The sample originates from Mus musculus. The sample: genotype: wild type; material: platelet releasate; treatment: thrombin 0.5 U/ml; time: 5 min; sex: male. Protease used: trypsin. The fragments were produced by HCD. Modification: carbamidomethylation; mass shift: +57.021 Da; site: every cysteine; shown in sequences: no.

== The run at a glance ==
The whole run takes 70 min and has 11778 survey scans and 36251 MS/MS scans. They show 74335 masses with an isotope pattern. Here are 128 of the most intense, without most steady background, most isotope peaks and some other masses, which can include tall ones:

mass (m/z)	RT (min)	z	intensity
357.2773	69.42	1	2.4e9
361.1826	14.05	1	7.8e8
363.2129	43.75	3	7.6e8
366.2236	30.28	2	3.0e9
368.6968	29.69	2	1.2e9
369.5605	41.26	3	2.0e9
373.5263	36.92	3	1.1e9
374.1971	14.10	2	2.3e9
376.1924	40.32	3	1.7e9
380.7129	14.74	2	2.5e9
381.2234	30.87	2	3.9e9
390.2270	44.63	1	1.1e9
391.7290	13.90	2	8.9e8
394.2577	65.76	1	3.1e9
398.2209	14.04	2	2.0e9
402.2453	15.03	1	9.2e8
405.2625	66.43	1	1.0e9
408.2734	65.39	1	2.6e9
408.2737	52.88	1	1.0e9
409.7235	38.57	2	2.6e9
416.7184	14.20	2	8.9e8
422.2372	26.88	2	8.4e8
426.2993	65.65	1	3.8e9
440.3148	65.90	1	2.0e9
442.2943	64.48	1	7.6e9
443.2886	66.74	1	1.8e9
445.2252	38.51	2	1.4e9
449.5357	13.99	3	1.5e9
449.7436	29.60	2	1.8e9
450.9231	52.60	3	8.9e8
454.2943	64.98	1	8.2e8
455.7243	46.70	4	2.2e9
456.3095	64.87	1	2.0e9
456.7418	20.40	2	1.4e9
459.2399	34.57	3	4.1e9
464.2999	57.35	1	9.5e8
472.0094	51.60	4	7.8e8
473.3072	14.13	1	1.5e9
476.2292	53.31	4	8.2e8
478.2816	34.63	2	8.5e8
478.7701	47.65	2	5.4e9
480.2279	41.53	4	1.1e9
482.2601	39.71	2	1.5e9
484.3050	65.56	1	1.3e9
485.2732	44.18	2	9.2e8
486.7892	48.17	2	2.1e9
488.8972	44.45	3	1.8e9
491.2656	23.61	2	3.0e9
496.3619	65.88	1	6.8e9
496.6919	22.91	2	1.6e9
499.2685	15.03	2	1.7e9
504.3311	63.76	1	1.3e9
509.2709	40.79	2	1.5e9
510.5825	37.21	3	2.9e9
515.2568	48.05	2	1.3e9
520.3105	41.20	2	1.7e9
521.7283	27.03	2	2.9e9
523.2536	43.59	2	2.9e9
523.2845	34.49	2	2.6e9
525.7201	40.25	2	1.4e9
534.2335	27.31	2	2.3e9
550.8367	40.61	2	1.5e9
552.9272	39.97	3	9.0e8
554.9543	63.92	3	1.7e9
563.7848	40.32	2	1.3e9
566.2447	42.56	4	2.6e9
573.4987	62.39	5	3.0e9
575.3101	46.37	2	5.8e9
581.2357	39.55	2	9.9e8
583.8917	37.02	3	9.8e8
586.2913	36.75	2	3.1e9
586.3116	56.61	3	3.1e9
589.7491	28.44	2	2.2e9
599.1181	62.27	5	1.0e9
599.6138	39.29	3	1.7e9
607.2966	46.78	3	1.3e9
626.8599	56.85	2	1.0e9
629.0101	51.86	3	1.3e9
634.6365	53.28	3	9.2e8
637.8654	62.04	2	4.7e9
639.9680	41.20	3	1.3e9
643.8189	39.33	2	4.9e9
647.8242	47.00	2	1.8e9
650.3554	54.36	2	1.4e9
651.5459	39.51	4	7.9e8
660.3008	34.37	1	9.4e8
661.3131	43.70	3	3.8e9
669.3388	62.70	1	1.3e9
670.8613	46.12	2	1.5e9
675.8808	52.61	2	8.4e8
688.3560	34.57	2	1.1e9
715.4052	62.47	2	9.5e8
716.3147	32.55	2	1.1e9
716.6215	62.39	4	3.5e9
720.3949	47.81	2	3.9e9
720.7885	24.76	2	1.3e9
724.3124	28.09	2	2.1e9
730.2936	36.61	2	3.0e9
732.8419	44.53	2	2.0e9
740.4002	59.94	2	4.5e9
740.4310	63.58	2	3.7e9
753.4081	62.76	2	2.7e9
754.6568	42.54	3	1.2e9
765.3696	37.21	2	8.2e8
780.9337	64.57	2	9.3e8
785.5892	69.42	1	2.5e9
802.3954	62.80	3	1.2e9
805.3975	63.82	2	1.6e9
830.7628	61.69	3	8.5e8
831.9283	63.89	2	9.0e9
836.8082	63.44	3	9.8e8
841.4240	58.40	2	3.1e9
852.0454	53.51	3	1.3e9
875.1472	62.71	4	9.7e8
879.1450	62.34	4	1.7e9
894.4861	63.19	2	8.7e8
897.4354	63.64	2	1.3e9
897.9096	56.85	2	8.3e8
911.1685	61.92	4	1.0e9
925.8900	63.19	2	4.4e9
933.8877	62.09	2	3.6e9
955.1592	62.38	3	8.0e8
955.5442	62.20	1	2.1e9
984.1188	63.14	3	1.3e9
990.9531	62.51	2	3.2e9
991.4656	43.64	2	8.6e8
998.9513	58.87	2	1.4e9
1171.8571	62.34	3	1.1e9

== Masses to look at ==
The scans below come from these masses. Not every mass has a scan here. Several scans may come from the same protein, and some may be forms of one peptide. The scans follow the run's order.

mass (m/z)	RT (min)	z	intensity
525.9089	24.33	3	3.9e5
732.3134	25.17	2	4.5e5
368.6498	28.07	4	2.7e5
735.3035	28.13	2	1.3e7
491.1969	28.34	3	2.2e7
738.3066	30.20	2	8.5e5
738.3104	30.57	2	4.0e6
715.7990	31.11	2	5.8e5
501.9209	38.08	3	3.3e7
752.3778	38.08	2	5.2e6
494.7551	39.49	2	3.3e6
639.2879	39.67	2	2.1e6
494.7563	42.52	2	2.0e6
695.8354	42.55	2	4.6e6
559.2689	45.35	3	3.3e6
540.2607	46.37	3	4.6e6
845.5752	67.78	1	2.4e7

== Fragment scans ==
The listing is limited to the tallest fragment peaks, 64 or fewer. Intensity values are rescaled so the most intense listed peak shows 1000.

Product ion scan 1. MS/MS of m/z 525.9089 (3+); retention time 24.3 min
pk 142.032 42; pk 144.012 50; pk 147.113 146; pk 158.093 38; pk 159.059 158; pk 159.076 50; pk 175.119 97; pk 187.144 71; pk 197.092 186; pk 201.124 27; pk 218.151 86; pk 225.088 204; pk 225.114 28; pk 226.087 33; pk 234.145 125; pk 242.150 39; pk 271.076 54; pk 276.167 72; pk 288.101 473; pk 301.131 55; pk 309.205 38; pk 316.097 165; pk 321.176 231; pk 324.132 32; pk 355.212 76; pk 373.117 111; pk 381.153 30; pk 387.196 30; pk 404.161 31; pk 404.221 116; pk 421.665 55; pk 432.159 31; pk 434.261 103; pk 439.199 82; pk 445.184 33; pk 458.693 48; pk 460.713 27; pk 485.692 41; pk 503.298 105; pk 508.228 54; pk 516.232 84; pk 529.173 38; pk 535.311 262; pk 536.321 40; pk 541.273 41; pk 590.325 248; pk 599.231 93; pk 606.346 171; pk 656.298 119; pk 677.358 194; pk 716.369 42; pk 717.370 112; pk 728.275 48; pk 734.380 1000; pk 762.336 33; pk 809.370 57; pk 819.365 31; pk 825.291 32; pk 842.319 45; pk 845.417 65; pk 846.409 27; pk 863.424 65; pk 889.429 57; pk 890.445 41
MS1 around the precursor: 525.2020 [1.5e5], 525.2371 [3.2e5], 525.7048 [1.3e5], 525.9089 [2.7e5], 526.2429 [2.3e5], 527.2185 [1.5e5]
Peptide call: KYM[Oxidation]CENQATISSK (99%)
Source protein: Albumin (Alb, P07724)
Assigned peaks: 147.113 y1, 234.145 y2, 321.176 y3, 434.261 y4, 535.311 y5, 606.346 y6, 439.199 b3, 599.231 b4, 728.275 b5, 842.319 b6, 421.665 b6++, 485.692 b7++, 825.291 b6-NH3

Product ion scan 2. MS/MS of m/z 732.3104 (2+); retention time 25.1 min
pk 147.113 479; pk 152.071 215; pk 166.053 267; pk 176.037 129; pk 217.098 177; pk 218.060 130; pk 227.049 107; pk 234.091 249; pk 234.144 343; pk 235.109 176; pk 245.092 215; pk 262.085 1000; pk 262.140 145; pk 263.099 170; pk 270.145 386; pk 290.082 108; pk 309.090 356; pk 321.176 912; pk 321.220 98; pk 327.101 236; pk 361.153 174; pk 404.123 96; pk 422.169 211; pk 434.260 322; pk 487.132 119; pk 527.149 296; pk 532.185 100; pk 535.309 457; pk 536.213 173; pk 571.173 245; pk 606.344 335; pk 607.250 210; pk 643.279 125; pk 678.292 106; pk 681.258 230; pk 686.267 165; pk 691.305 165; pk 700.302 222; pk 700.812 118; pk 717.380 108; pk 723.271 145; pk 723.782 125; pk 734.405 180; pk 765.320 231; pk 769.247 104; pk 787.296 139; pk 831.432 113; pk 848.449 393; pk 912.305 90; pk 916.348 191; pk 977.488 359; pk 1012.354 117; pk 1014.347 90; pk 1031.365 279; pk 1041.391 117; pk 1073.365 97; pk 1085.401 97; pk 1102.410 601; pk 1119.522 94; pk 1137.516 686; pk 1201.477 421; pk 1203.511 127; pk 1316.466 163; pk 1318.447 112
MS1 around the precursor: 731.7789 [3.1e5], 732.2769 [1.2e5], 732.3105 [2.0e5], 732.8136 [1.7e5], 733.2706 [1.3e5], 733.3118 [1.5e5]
Against scan 1, this peptide measures about 112.10 Da lighter. The peaks in common include that scan's y1, y2, y3, y4, y5 and y6. Moved by the same mass: scan 1's b3 to 327.101 (b2 here), b4 to 487.132 (b3 here).
Peptide call: YM[Dioxidation]CENQATISSK (90%)
Source protein: Albumin (Alb, P07724)
Assigned peaks: 147.113 y1, 234.144 y2, 321.176 y3, 434.260 y4, 535.309 y5, 606.344 y6, 734.405 y7, 848.449 y8, 977.488 y9, 1137.516 y10, 327.101 b2, 487.132 b3, 717.380 y7-NH3, 309.090 b2-H2O, 1012.354 b8-H2O, 404.123 internal CEN, 532.185 internal CENQ

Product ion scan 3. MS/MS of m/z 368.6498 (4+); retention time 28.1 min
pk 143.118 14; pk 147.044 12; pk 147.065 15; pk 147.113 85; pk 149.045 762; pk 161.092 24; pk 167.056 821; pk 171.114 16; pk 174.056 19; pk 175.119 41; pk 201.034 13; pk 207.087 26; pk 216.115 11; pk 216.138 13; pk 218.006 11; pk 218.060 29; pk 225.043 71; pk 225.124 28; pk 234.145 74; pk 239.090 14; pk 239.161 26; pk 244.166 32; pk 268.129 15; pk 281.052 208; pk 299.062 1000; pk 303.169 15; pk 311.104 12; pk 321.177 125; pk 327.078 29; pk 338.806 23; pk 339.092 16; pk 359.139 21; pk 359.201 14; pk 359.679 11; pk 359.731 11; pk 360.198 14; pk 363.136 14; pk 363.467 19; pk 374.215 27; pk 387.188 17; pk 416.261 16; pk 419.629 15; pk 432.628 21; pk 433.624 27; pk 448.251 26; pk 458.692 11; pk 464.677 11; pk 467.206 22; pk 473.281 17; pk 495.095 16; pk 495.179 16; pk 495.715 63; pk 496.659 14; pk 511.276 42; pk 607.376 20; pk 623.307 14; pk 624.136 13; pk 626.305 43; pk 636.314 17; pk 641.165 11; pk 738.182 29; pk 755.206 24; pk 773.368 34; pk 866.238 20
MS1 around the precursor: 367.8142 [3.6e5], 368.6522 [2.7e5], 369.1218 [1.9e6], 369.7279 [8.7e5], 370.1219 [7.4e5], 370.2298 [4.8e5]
Peptide call: YM[Oxidation]CENQATISSK with an aluminium ion in place of three protons (+23.958 Da) (unlocalised) (40%); else anything else (60%)
Source protein: Albumin (Alb, P07724), if the peptide is right
Assigned peaks: 147.113 y1, 234.145 y2, 321.177 y3, 161.092 y3++, 311.104 b2, 624.136 b4, 738.182 b5, 866.238 b6, 303.169 y3-H2O

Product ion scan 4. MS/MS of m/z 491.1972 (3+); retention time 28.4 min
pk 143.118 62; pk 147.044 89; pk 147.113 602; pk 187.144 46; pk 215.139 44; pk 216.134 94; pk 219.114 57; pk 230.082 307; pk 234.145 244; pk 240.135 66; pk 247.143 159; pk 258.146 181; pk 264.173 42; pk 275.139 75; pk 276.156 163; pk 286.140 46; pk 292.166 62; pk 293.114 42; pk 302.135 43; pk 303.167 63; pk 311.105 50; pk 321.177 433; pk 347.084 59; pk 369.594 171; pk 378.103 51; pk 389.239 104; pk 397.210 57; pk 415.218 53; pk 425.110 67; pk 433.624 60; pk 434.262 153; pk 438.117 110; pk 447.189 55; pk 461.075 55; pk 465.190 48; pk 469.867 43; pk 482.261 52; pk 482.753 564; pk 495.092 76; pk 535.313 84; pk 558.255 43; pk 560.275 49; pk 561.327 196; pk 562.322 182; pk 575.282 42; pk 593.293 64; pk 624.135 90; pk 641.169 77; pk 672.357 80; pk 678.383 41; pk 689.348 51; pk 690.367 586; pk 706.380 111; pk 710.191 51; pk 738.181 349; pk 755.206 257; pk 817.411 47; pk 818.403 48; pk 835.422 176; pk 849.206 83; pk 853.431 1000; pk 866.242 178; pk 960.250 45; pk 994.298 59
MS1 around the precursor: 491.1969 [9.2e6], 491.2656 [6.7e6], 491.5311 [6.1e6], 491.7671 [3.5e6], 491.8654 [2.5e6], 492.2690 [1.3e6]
Compared with scan 1, the neutral mass is about 104.14 Da lighter. The peaks in common include scan 1's y1, y2, y3, y4 and y5. Shifted by that mass: scan 1's b5 to 624.135 (b4 here), b6 to 738.181 (b5 here).
Peptide call: YM[Oxidation]CENQATISSK, carrying an aluminium ion in place of three protons (+23.958 Da) at an undetermined site (90%)
Source protein: Albumin (Alb, P07724)
Assigned peaks: 147.113 y1, 234.145 y2, 321.177 y3, 434.262 y4, 535.313 y5, 311.105 b2, 624.135 b4, 738.181 b5, 866.242 b6, 216.134 y2-H2O, 303.167 y3-H2O, 849.206 b6-NH3, 469.867 parent-CH4SO+++, 461.075 internal M[Oxidation]CE[Cation:Al]

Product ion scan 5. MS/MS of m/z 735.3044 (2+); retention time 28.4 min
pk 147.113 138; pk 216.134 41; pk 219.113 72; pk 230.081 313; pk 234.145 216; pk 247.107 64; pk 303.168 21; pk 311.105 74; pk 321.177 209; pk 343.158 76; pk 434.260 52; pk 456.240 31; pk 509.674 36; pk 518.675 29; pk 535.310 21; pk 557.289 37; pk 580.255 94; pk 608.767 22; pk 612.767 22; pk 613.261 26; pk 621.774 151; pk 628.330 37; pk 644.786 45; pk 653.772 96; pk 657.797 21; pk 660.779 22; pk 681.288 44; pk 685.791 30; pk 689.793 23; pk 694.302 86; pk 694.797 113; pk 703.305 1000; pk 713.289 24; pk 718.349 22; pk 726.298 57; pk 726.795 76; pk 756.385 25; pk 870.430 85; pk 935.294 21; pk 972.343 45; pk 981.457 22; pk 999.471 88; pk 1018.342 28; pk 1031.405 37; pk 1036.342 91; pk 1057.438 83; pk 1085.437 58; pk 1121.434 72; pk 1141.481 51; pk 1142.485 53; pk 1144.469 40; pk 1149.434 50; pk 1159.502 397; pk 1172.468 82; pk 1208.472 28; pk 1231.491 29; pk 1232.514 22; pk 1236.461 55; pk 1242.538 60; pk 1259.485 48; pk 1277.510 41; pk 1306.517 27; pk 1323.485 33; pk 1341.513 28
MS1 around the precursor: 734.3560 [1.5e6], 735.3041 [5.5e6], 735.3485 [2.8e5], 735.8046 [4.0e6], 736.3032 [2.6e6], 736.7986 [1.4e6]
Peptide call: no reliable match

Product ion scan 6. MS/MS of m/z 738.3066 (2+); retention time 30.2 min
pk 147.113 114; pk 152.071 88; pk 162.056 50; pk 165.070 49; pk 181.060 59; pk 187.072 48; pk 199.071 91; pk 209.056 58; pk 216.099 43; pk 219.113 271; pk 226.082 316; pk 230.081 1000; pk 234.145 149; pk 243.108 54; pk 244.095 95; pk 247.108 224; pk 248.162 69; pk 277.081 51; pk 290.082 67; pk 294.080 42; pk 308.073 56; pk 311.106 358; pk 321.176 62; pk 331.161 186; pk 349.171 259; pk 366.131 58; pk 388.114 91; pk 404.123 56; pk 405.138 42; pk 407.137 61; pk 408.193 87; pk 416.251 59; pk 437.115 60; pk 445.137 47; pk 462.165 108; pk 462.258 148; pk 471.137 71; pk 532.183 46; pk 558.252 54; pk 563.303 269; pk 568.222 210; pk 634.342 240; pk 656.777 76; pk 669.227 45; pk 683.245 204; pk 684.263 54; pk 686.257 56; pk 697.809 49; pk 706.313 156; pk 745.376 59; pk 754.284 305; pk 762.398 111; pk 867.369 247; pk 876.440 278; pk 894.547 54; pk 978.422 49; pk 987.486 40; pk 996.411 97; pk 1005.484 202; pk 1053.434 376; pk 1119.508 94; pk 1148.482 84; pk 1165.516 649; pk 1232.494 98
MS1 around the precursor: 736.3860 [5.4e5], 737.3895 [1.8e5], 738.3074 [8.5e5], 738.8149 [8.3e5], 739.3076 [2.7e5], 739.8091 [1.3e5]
Relative to scan 4, the neutral mass is about 4.03 Da heavier. Recurring here: scan 4's b2, y1 and y2.
Peptide call: YM[Oxidation]CENQATIS[Formyl]SK (85%); else anything else (15%)
Source protein: Albumin (Alb, P07724)
Assigned peaks: 147.113 y1, 234.145 y2, 349.171 y3, 462.258 y4, 563.303 y5, 634.342 y6, 762.398 y7, 876.440 y8, 1005.484 y9, 1165.516 y10, 656.777 y11++, 311.106 b2, 471.137 b3, 331.161 y3-H2O, 745.376 y7-NH3, 1148.482 y10-NH3, 247.108 b2-CH4SO, 407.137 b3-CH4SO, 706.313 parent-CH4SO++, 404.123 internal CEN, 437.115 internal M[Oxidation]CE, 532.183 internal CENQ

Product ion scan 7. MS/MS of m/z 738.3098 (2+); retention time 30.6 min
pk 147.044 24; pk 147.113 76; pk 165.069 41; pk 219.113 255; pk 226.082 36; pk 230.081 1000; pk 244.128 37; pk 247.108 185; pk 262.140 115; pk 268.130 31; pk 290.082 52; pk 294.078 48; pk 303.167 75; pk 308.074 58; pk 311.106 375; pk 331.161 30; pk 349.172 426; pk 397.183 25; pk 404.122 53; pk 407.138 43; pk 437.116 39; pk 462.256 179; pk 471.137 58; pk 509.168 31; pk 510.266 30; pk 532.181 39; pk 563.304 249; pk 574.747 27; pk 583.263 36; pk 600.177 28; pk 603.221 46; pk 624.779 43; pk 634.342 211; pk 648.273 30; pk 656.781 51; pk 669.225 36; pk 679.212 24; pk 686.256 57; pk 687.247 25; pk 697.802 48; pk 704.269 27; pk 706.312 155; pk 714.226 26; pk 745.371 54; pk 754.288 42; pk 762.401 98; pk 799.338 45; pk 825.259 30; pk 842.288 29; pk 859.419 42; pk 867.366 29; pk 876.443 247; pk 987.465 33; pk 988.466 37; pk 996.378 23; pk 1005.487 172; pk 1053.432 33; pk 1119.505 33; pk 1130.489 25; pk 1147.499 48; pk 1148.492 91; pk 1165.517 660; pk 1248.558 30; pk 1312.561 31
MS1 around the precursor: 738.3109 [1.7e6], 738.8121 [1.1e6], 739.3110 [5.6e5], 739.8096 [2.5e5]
The same precursor as scan 6 and at about the same time. A modification may sit on another residue here, which would move the fragments between the two sites. Recurring here: scan 6's y4, y5, y6, y7, y8, y9, y10 and y11++.
Peptide call: YM[Oxidation]CENQATISS[Formyl]K (90%)
Source protein: Albumin (Alb, P07724)
Assigned peaks: 147.113 y1, 262.140 y2, 349.172 y3, 462.256 y4, 563.304 y5, 634.342 y6, 762.401 y7, 876.443 y8, 1005.487 y9, 1165.517 y10, 583.263 y10++, 1312.561 y11, 656.781 y11++, 311.106 b2, 471.137 b3, 600.177 b4, 714.226 b5, 842.288 b6, 244.128 y2-H2O, 331.161 y3-H2O, 745.371 y7-NH3, 859.419 y8-NH3, 988.466 y9-NH3, 1147.499 y10-H2O, 1148.492 y10-NH3, 574.747 y10-NH3++, 1248.558 y11-CH4SO, 624.779 y11-CH4SO++, 247.108 b2-CH4SO, 407.138 b3-CH4SO, 825.259 b6-NH3, 706.312 parent-CH4SO++, 290.082 internal CE, 308.074 internal M[Oxidation]C, 404.122 internal CEN, 437.116 internal M[Oxidation]CE, 532.181 internal CENQ

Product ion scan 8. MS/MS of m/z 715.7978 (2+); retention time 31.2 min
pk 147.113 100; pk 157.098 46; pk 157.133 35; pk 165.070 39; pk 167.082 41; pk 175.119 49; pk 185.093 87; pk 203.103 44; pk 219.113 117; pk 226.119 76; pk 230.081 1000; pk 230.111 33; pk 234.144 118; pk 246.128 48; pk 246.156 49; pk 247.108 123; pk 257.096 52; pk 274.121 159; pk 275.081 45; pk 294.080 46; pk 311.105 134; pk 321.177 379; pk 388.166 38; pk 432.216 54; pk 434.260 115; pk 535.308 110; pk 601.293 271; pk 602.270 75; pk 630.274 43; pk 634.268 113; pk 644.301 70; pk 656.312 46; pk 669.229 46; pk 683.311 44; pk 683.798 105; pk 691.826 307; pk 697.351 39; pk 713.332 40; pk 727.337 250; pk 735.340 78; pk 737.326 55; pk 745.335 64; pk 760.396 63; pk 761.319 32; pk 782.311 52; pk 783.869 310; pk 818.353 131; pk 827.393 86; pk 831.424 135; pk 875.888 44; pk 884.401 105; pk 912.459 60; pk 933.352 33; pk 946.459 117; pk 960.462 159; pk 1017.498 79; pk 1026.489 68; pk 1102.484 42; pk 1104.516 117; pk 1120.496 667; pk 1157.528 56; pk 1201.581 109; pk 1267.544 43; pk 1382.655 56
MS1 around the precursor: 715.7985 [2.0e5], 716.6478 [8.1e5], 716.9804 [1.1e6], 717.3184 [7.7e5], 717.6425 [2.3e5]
Peptide call: YM[Oxidation]CEN[Ammonia-loss]QATISSK (45%); else YM[Oxidation]CENQ[Ammonia-loss]ATISSK (30%); else anything else (25%)
Same sequence; the site is what is uncertain.
Source protein: Albumin (Alb, P07724), if the peptide is right
Assigned peaks (first sequence): 147.113 y1, 234.144 y2, 321.177 y3, 434.260 y4, 535.308 y5, 831.424 y8, 960.462 y9, 1120.496 y10, 634.268 y11++, 311.105 b2, 1102.484 y10-H2O, 602.270 y11-CH4SO++, 247.108 b2-CH4SO, 683.798 parent-CH4SO++

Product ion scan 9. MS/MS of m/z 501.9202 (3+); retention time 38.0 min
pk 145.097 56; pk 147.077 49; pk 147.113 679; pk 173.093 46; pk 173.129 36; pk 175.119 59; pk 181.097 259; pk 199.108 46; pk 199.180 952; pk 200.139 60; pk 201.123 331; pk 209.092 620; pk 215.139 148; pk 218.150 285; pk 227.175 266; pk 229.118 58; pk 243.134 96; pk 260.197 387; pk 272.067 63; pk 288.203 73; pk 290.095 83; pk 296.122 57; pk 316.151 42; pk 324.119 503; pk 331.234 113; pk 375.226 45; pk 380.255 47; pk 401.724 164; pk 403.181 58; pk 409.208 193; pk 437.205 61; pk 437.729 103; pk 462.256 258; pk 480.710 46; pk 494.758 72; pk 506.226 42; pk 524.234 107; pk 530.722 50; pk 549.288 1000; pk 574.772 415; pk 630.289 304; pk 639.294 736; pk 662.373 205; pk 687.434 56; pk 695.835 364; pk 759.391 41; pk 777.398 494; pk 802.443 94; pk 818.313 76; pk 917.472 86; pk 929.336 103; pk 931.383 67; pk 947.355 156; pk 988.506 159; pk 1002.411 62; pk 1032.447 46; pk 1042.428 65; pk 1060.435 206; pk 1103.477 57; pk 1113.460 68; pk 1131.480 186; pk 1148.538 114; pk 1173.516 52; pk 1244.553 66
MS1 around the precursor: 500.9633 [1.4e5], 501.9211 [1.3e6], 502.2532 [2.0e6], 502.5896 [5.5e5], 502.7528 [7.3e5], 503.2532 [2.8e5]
Peptide call: LLECADDRAELAK (99%)
Source protein: Albumin (Alb, P07724)
Assigned peaks: 147.113 y1, 218.150 y2, 331.234 y3, 802.443 y7, 401.724 y7++, 917.472 y8, 988.506 y9, 494.758 y9++, 1148.538 y10, 574.772 y10++, 639.294 y11++, 695.835 y12++, 227.175 b2, 1173.516 b10, 200.139 y2-H2O, 201.123 y2-NH3, 630.289 y11-H2O++, 199.180 a2, 215.139 internal LE-CO, 243.134 internal LE

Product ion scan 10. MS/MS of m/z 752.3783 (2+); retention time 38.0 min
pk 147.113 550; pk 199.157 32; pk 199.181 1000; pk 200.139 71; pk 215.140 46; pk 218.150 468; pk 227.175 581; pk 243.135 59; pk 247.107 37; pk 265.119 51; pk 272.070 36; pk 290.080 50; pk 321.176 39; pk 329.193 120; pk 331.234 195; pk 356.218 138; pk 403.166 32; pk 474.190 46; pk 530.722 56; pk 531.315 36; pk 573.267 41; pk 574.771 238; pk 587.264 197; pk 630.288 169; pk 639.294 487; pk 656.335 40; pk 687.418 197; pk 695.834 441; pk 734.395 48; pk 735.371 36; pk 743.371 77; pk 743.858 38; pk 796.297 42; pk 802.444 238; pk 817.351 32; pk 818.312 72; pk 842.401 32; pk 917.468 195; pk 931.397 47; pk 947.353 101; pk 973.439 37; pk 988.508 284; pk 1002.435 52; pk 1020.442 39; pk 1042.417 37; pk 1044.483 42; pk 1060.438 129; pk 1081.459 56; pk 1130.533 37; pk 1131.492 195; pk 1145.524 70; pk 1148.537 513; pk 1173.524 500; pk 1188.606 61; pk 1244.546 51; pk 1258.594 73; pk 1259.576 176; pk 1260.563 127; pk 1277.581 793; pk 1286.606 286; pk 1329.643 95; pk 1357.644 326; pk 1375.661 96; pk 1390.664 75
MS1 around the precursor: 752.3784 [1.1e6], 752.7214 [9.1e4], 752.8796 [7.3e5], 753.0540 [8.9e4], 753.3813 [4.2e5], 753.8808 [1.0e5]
Same neutral mass as scan 9, in a different charge state and at about the same time. Recurring here: that scan's y3, y7, y8, y9, y10, y10++, y11++ and y12++.
Peptide call: LLECADDRAELAK (99%)
Source protein: Albumin (Alb, P07724)
Assigned peaks: 147.113 y1, 218.150 y2, 331.234 y3, 531.315 y5, 687.418 y6, 802.444 y7, 917.468 y8, 988.508 y9, 1148.537 y10, 574.771 y10++, 1277.581 y11, 639.294 y11++, 1390.664 y12, 695.834 y12++, 227.175 b2, 356.218 b3, 973.439 b8, 1044.483 b9, 1173.524 b10, 587.264 b10++, 1286.606 b11, 1357.644 b12, 200.139 y2-H2O, 1130.533 y10-H2O, 1259.576 y11-H2O, 1260.563 y11-NH3, 630.288 y11-H2O++, 199.181 a2, 1145.524 a10, 1329.643 a12, 743.371 parent-H2O++, 743.858 parent-NH3++, 215.140 internal LE-CO, 243.135 internal LE, 272.070 internal EC-H2O, 290.080 internal EC, 403.166 internal LEC

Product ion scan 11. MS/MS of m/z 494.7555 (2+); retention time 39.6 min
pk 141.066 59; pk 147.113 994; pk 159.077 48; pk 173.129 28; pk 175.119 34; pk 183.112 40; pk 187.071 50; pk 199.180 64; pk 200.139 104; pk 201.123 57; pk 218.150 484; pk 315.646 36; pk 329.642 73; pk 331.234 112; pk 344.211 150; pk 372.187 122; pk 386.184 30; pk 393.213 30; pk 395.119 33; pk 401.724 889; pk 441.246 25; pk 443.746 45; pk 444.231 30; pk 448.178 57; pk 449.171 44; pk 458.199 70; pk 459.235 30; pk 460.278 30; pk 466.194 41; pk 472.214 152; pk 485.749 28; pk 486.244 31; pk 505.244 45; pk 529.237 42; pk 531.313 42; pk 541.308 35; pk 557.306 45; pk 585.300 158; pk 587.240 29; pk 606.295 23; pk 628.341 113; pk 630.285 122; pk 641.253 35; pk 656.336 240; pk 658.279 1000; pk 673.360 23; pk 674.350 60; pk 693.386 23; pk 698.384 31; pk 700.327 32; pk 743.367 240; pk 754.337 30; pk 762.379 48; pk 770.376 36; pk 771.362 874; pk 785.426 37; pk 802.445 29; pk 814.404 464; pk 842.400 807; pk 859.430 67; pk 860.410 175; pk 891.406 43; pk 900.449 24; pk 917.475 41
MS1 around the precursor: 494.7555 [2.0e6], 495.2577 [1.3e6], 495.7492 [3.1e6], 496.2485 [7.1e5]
Relative to scan 9, this peptide measures about 515.24 Da lighter. Recurring here: scan 9's y1, y2, y3, y7, y7++ and y8. Shifted by that mass: that scan's b10 to 658.279 (b6 here).
Peptide call: ADDRAELAK (99%)
Source protein: Albumin (Alb, P07724)
Assigned peaks: 147.113 y1, 218.150 y2, 331.234 y3, 460.278 y4, 531.313 y5, 344.211 y6++, 802.445 y7, 401.724 y7++, 917.475 y8, 459.235 y8++, 187.071 b2, 458.199 b4, 529.237 b5, 658.279 b6, 329.642 b6++, 771.362 b7, 386.184 b7++, 842.400 b8, 200.139 y2-H2O, 201.123 y2-NH3, 393.213 y7-NH3++, 900.449 y8-NH3, 641.253 b6-NH3, 754.337 b7-NH3, 159.077 a2, 630.285 a6, 743.367 a7, 814.404 a8, 485.749 parent-H2O++, 486.244 parent-NH3++, 472.214 internal DRAE

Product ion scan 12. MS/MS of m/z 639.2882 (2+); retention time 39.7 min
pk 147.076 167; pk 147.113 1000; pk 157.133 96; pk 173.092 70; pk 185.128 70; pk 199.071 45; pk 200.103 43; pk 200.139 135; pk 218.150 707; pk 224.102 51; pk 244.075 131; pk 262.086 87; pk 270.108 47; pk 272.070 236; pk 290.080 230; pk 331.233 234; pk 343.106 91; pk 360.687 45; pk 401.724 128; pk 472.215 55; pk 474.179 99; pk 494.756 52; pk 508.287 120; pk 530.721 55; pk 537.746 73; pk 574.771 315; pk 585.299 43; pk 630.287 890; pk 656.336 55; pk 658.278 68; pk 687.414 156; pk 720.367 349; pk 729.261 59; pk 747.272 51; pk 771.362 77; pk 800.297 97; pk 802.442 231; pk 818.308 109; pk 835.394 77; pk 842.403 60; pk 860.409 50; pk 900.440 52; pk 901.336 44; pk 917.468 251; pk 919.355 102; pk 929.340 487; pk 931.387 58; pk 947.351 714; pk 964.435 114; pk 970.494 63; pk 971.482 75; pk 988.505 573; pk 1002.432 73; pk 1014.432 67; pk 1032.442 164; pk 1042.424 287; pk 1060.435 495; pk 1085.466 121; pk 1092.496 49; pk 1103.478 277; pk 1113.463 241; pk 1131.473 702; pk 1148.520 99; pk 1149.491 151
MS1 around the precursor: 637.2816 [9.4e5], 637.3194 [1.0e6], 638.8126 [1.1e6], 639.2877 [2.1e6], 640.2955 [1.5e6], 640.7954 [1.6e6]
Compared with scan 9, the neutral mass is about 226.18 Da lighter. Recurring here: scan 9's y2, y3, y7, y7++, y8, y9, y9++ and y10++. Moved by the same mass: that scan's b10 to 947.351 (b8 here).
Peptide call: ECADDRAELAK (90%)
Source protein: Albumin (Alb, P07724)
Assigned peaks: 147.113 y1, 218.150 y2, 331.233 y3, 687.414 y6, 802.442 y7, 401.724 y7++, 917.468 y8, 988.505 y9, 494.756 y9++, 574.771 y10++, 290.080 b2, 747.272 b6, 818.308 b7, 947.351 b8, 474.179 b8++, 1060.435 b9, 530.721 b9++, 1131.473 b10, 200.139 y2-H2O, 900.440 y8-NH3, 970.494 y9-H2O, 971.482 y9-NH3, 272.070 b2-H2O, 343.106 b3-H2O, 729.261 b6-H2O, 800.297 b7-H2O, 929.340 b8-H2O, 1042.424 b9-H2O, 1113.463 b10-H2O, 262.086 a2, 919.355 a8, 1032.442 a9, 1103.478 a10, 630.287 parent-H2O++, 157.133 internal LA-CO, 185.128 internal LA, 472.215 internal DRAE

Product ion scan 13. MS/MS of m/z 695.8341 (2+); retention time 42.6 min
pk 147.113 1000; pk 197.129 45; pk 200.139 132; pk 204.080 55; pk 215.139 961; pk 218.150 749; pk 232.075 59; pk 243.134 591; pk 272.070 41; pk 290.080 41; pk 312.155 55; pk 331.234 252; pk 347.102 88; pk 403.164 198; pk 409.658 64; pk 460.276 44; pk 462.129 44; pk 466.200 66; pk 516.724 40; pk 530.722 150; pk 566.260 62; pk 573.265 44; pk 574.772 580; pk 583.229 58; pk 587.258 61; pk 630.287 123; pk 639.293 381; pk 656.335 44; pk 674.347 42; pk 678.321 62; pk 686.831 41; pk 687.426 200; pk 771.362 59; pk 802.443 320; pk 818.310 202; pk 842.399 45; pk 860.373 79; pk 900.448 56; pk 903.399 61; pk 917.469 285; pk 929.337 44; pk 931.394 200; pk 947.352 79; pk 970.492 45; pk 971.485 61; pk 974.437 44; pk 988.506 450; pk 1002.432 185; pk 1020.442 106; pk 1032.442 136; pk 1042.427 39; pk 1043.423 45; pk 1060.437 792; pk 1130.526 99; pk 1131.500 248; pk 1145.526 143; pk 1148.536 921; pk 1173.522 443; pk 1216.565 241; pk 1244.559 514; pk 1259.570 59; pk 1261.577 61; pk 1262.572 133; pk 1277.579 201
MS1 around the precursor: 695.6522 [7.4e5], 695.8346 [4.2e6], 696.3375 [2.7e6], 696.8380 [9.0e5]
Against scan 9, this peptide measures about 113.09 Da lighter. Recurring here: that scan's y2, y3, y7, y8, y9, y10, y10++ and y11++. Shifted by that mass: scan 9's b10 to 1060.437 (b9 here).
Peptide call: LECADDRAELAK (99%)
Source protein: Albumin (Alb, P07724)
Assigned peaks: 147.113 y1, 218.150 y2, 331.234 y3, 460.276 y4, 802.443 y7, 917.469 y8, 988.506 y9, 1148.536 y10, 574.772 y10++, 1277.579 y11, 639.293 y11++, 243.134 b2, 403.164 b3, 931.394 b8, 466.200 b8++, 1060.437 b9, 530.722 b9++, 1173.522 b10, 587.258 b10++, 1244.559 b11, 200.139 y2-H2O, 900.448 y8-NH3, 970.492 y9-H2O, 971.485 y9-NH3, 1130.526 y10-H2O, 1131.500 y10-NH3, 566.260 y10-NH3++, 1259.570 y11-H2O, 630.287 y11-H2O++, 1042.427 b9-H2O, 215.139 a2, 903.399 a8, 1032.442 a9, 1145.526 a10, 1216.565 a11, 686.831 parent-H2O++, 204.080 internal CA-CO, 232.075 internal CA, 272.070 internal EC-H2O, 290.080 internal EC, 347.102 internal CAD, 462.129 internal CADD, 1043.423 b9-H2O 13C

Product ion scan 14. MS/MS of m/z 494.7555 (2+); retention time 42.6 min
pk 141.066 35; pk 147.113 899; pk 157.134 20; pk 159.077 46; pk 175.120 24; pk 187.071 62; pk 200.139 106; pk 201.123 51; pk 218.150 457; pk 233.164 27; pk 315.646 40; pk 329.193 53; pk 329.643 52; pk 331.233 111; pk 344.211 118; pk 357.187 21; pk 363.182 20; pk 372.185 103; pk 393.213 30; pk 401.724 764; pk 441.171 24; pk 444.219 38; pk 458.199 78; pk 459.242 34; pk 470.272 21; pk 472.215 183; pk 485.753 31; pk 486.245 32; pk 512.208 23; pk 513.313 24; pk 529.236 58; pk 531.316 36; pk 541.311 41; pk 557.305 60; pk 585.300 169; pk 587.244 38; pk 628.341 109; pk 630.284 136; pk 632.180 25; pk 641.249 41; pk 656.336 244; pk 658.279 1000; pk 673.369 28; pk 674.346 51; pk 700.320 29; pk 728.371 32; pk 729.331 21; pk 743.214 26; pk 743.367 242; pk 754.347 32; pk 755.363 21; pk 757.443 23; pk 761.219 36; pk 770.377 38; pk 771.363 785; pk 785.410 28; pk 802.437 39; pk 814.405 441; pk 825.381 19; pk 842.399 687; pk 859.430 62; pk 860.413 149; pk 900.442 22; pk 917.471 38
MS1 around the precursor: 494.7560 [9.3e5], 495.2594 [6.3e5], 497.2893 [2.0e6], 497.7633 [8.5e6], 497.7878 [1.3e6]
The same precursor as scan 11, but 3 min later. Recurring here: that scan's y2, y3, y5, y6++, y7, y7++, y8 and y8++.
Peptide call: ADDRAELAK (99%)
Source protein: Albumin (Alb, P07724)
Assigned peaks: 147.113 y1, 218.150 y2, 331.233 y3, 531.316 y5, 344.211 y6++, 802.437 y7, 401.724 y7++, 917.471 y8, 459.242 y8++, 187.071 b2, 458.199 b4, 529.236 b5, 658.279 b6, 329.643 b6++, 771.363 b7, 842.399 b8, 200.139 y2-H2O, 201.123 y2-NH3, 785.410 y7-NH3, 393.213 y7-NH3++, 900.442 y8-NH3, 441.171 b4-NH3, 512.208 b5-NH3, 641.249 b6-NH3, 159.077 a2, 630.284 a6, 743.367 a7, 814.405 a8, 485.753 parent-H2O++, 486.245 parent-NH3++, 357.187 internal RAE, 470.272 internal RAEL, 472.215 internal DRAE

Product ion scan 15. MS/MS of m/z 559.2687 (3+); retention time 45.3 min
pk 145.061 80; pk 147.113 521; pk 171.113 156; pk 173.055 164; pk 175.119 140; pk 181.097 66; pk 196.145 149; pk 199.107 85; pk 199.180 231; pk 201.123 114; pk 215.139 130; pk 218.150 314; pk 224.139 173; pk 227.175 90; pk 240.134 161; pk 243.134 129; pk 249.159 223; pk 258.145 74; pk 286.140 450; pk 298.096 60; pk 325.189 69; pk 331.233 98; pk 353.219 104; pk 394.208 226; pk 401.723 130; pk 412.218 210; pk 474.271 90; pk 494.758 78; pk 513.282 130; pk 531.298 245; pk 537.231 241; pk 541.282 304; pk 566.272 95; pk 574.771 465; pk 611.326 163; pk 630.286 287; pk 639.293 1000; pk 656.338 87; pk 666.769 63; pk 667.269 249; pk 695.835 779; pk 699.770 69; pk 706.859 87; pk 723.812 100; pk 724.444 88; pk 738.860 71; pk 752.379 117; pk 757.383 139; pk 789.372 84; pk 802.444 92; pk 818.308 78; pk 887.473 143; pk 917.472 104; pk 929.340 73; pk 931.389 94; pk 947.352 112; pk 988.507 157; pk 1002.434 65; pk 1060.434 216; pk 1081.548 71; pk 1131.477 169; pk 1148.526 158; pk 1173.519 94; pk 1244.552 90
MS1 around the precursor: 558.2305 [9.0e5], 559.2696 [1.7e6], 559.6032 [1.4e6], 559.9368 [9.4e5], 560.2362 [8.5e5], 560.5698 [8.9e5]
Against scan 10, the neutral mass is about 172.04 Da heavier. Recurring here: scan 10's y3, y7, y8, y9, y10, y10++, y11++ and y12++.
Peptide call: GDLLECADDRAELAK (99%)
Source protein: Albumin (Alb, P07724)
Assigned peaks: 147.113 y1, 218.150 y2, 331.233 y3, 802.444 y7, 401.723 y7++, 917.472 y8, 988.507 y9, 494.758 y9++, 1148.526 y10, 574.771 y10++, 639.293 y11++, 695.835 y12++, 752.379 y13++, 173.055 b2, 286.140 b3, 201.123 y2-NH3, 630.286 y11-H2O++, 145.061 a2, 258.145 a3, 199.180 internal LL-CO, 215.139 internal LE-CO, 227.175 internal LL, 243.134 internal LE

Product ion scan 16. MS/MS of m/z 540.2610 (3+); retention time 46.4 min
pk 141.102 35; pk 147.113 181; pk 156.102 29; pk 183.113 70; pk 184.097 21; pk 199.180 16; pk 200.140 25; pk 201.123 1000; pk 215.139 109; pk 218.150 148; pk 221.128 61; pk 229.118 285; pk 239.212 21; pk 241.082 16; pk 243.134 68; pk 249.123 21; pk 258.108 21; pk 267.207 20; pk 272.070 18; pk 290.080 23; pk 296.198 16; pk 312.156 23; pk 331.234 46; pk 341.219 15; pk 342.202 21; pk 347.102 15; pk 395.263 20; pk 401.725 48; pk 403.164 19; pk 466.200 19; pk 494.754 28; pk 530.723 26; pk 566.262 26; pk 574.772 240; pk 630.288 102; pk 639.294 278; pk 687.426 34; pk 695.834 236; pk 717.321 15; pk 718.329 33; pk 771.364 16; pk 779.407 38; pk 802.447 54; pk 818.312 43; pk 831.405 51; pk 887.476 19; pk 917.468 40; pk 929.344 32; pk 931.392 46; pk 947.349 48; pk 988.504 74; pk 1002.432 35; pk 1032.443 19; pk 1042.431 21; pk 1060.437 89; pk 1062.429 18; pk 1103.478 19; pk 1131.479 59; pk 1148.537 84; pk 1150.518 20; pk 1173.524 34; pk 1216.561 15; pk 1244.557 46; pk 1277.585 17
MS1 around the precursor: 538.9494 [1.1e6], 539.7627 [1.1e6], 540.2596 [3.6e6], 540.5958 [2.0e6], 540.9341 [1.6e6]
Against scan 15, this peptide measures about 57.02 Da lighter. Shared peaks include scan 15's y7++, y8, y9, y9++, y10, y10++, y11++ and y12++. Moved by the same mass: that scan's b3 to 229.118 (b2 here).
Peptide call: DLLECADDRAELAK (99%)
Source protein: Albumin (Alb, P07724)
Assigned peaks: 147.113 y1, 218.150 y2, 331.234 y3, 802.447 y7, 401.725 y7++, 917.468 y8, 988.504 y9, 494.754 y9++, 1148.537 y10, 574.772 y10++, 1277.585 y11, 639.294 y11++, 695.834 y12++, 229.118 b2, 342.202 b3, 200.140 y2-H2O, 566.262 y10-NH3++, 630.288 y11-H2O++, 201.123 a2, 215.139 internal LE-CO, 243.134 internal LE, 272.070 internal EC-H2O, 290.080 internal EC, 347.102 internal CAD, 403.164 internal LEC

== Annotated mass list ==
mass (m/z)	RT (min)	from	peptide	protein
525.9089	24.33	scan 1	KYM[Oxidation]CENQATISSK	Alb
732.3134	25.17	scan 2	YM[Dioxidation]CENQATISSK	Alb
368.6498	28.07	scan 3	YM[Oxidation]CENQATISSK and an aluminium ion in place of three protons (+23.958 Da), position not fixed by the fragments (only a guess)	Alb, if the peptide is right
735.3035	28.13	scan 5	unknown	-
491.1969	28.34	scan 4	YM[Oxidation]CENQATISSK plus an aluminium ion in place of three protons (+23.958 Da), site not determined	Alb
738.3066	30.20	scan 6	YM[Oxidation]CENQATIS[Formyl]SK	Alb
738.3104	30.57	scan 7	YM[Oxidation]CENQATISS[Formyl]K	Alb
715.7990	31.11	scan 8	YM[Oxidation]CEN[Ammonia-loss]QATISSK (only a guess)	Alb, if the peptide is right
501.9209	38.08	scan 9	LLECADDRAELAK	Alb
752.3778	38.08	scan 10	LLECADDRAELAK	Alb
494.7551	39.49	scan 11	ADDRAELAK	Alb
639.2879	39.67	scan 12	ECADDRAELAK	Alb
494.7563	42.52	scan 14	ADDRAELAK	Alb
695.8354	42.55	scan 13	LECADDRAELAK	Alb
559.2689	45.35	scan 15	GDLLECADDRAELAK	Alb
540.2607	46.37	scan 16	DLLECADDRAELAK	Alb
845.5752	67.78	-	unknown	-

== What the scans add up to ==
- Scans 1, 2, 4, 6, 7, 9, 10, 11, 12, 13, 14, 15 and 16: 8 peptides of Albumin (Alb, P07724). These scans cover residues 272-298 of its 608 residues. Scans 3 and 8 may belong here too.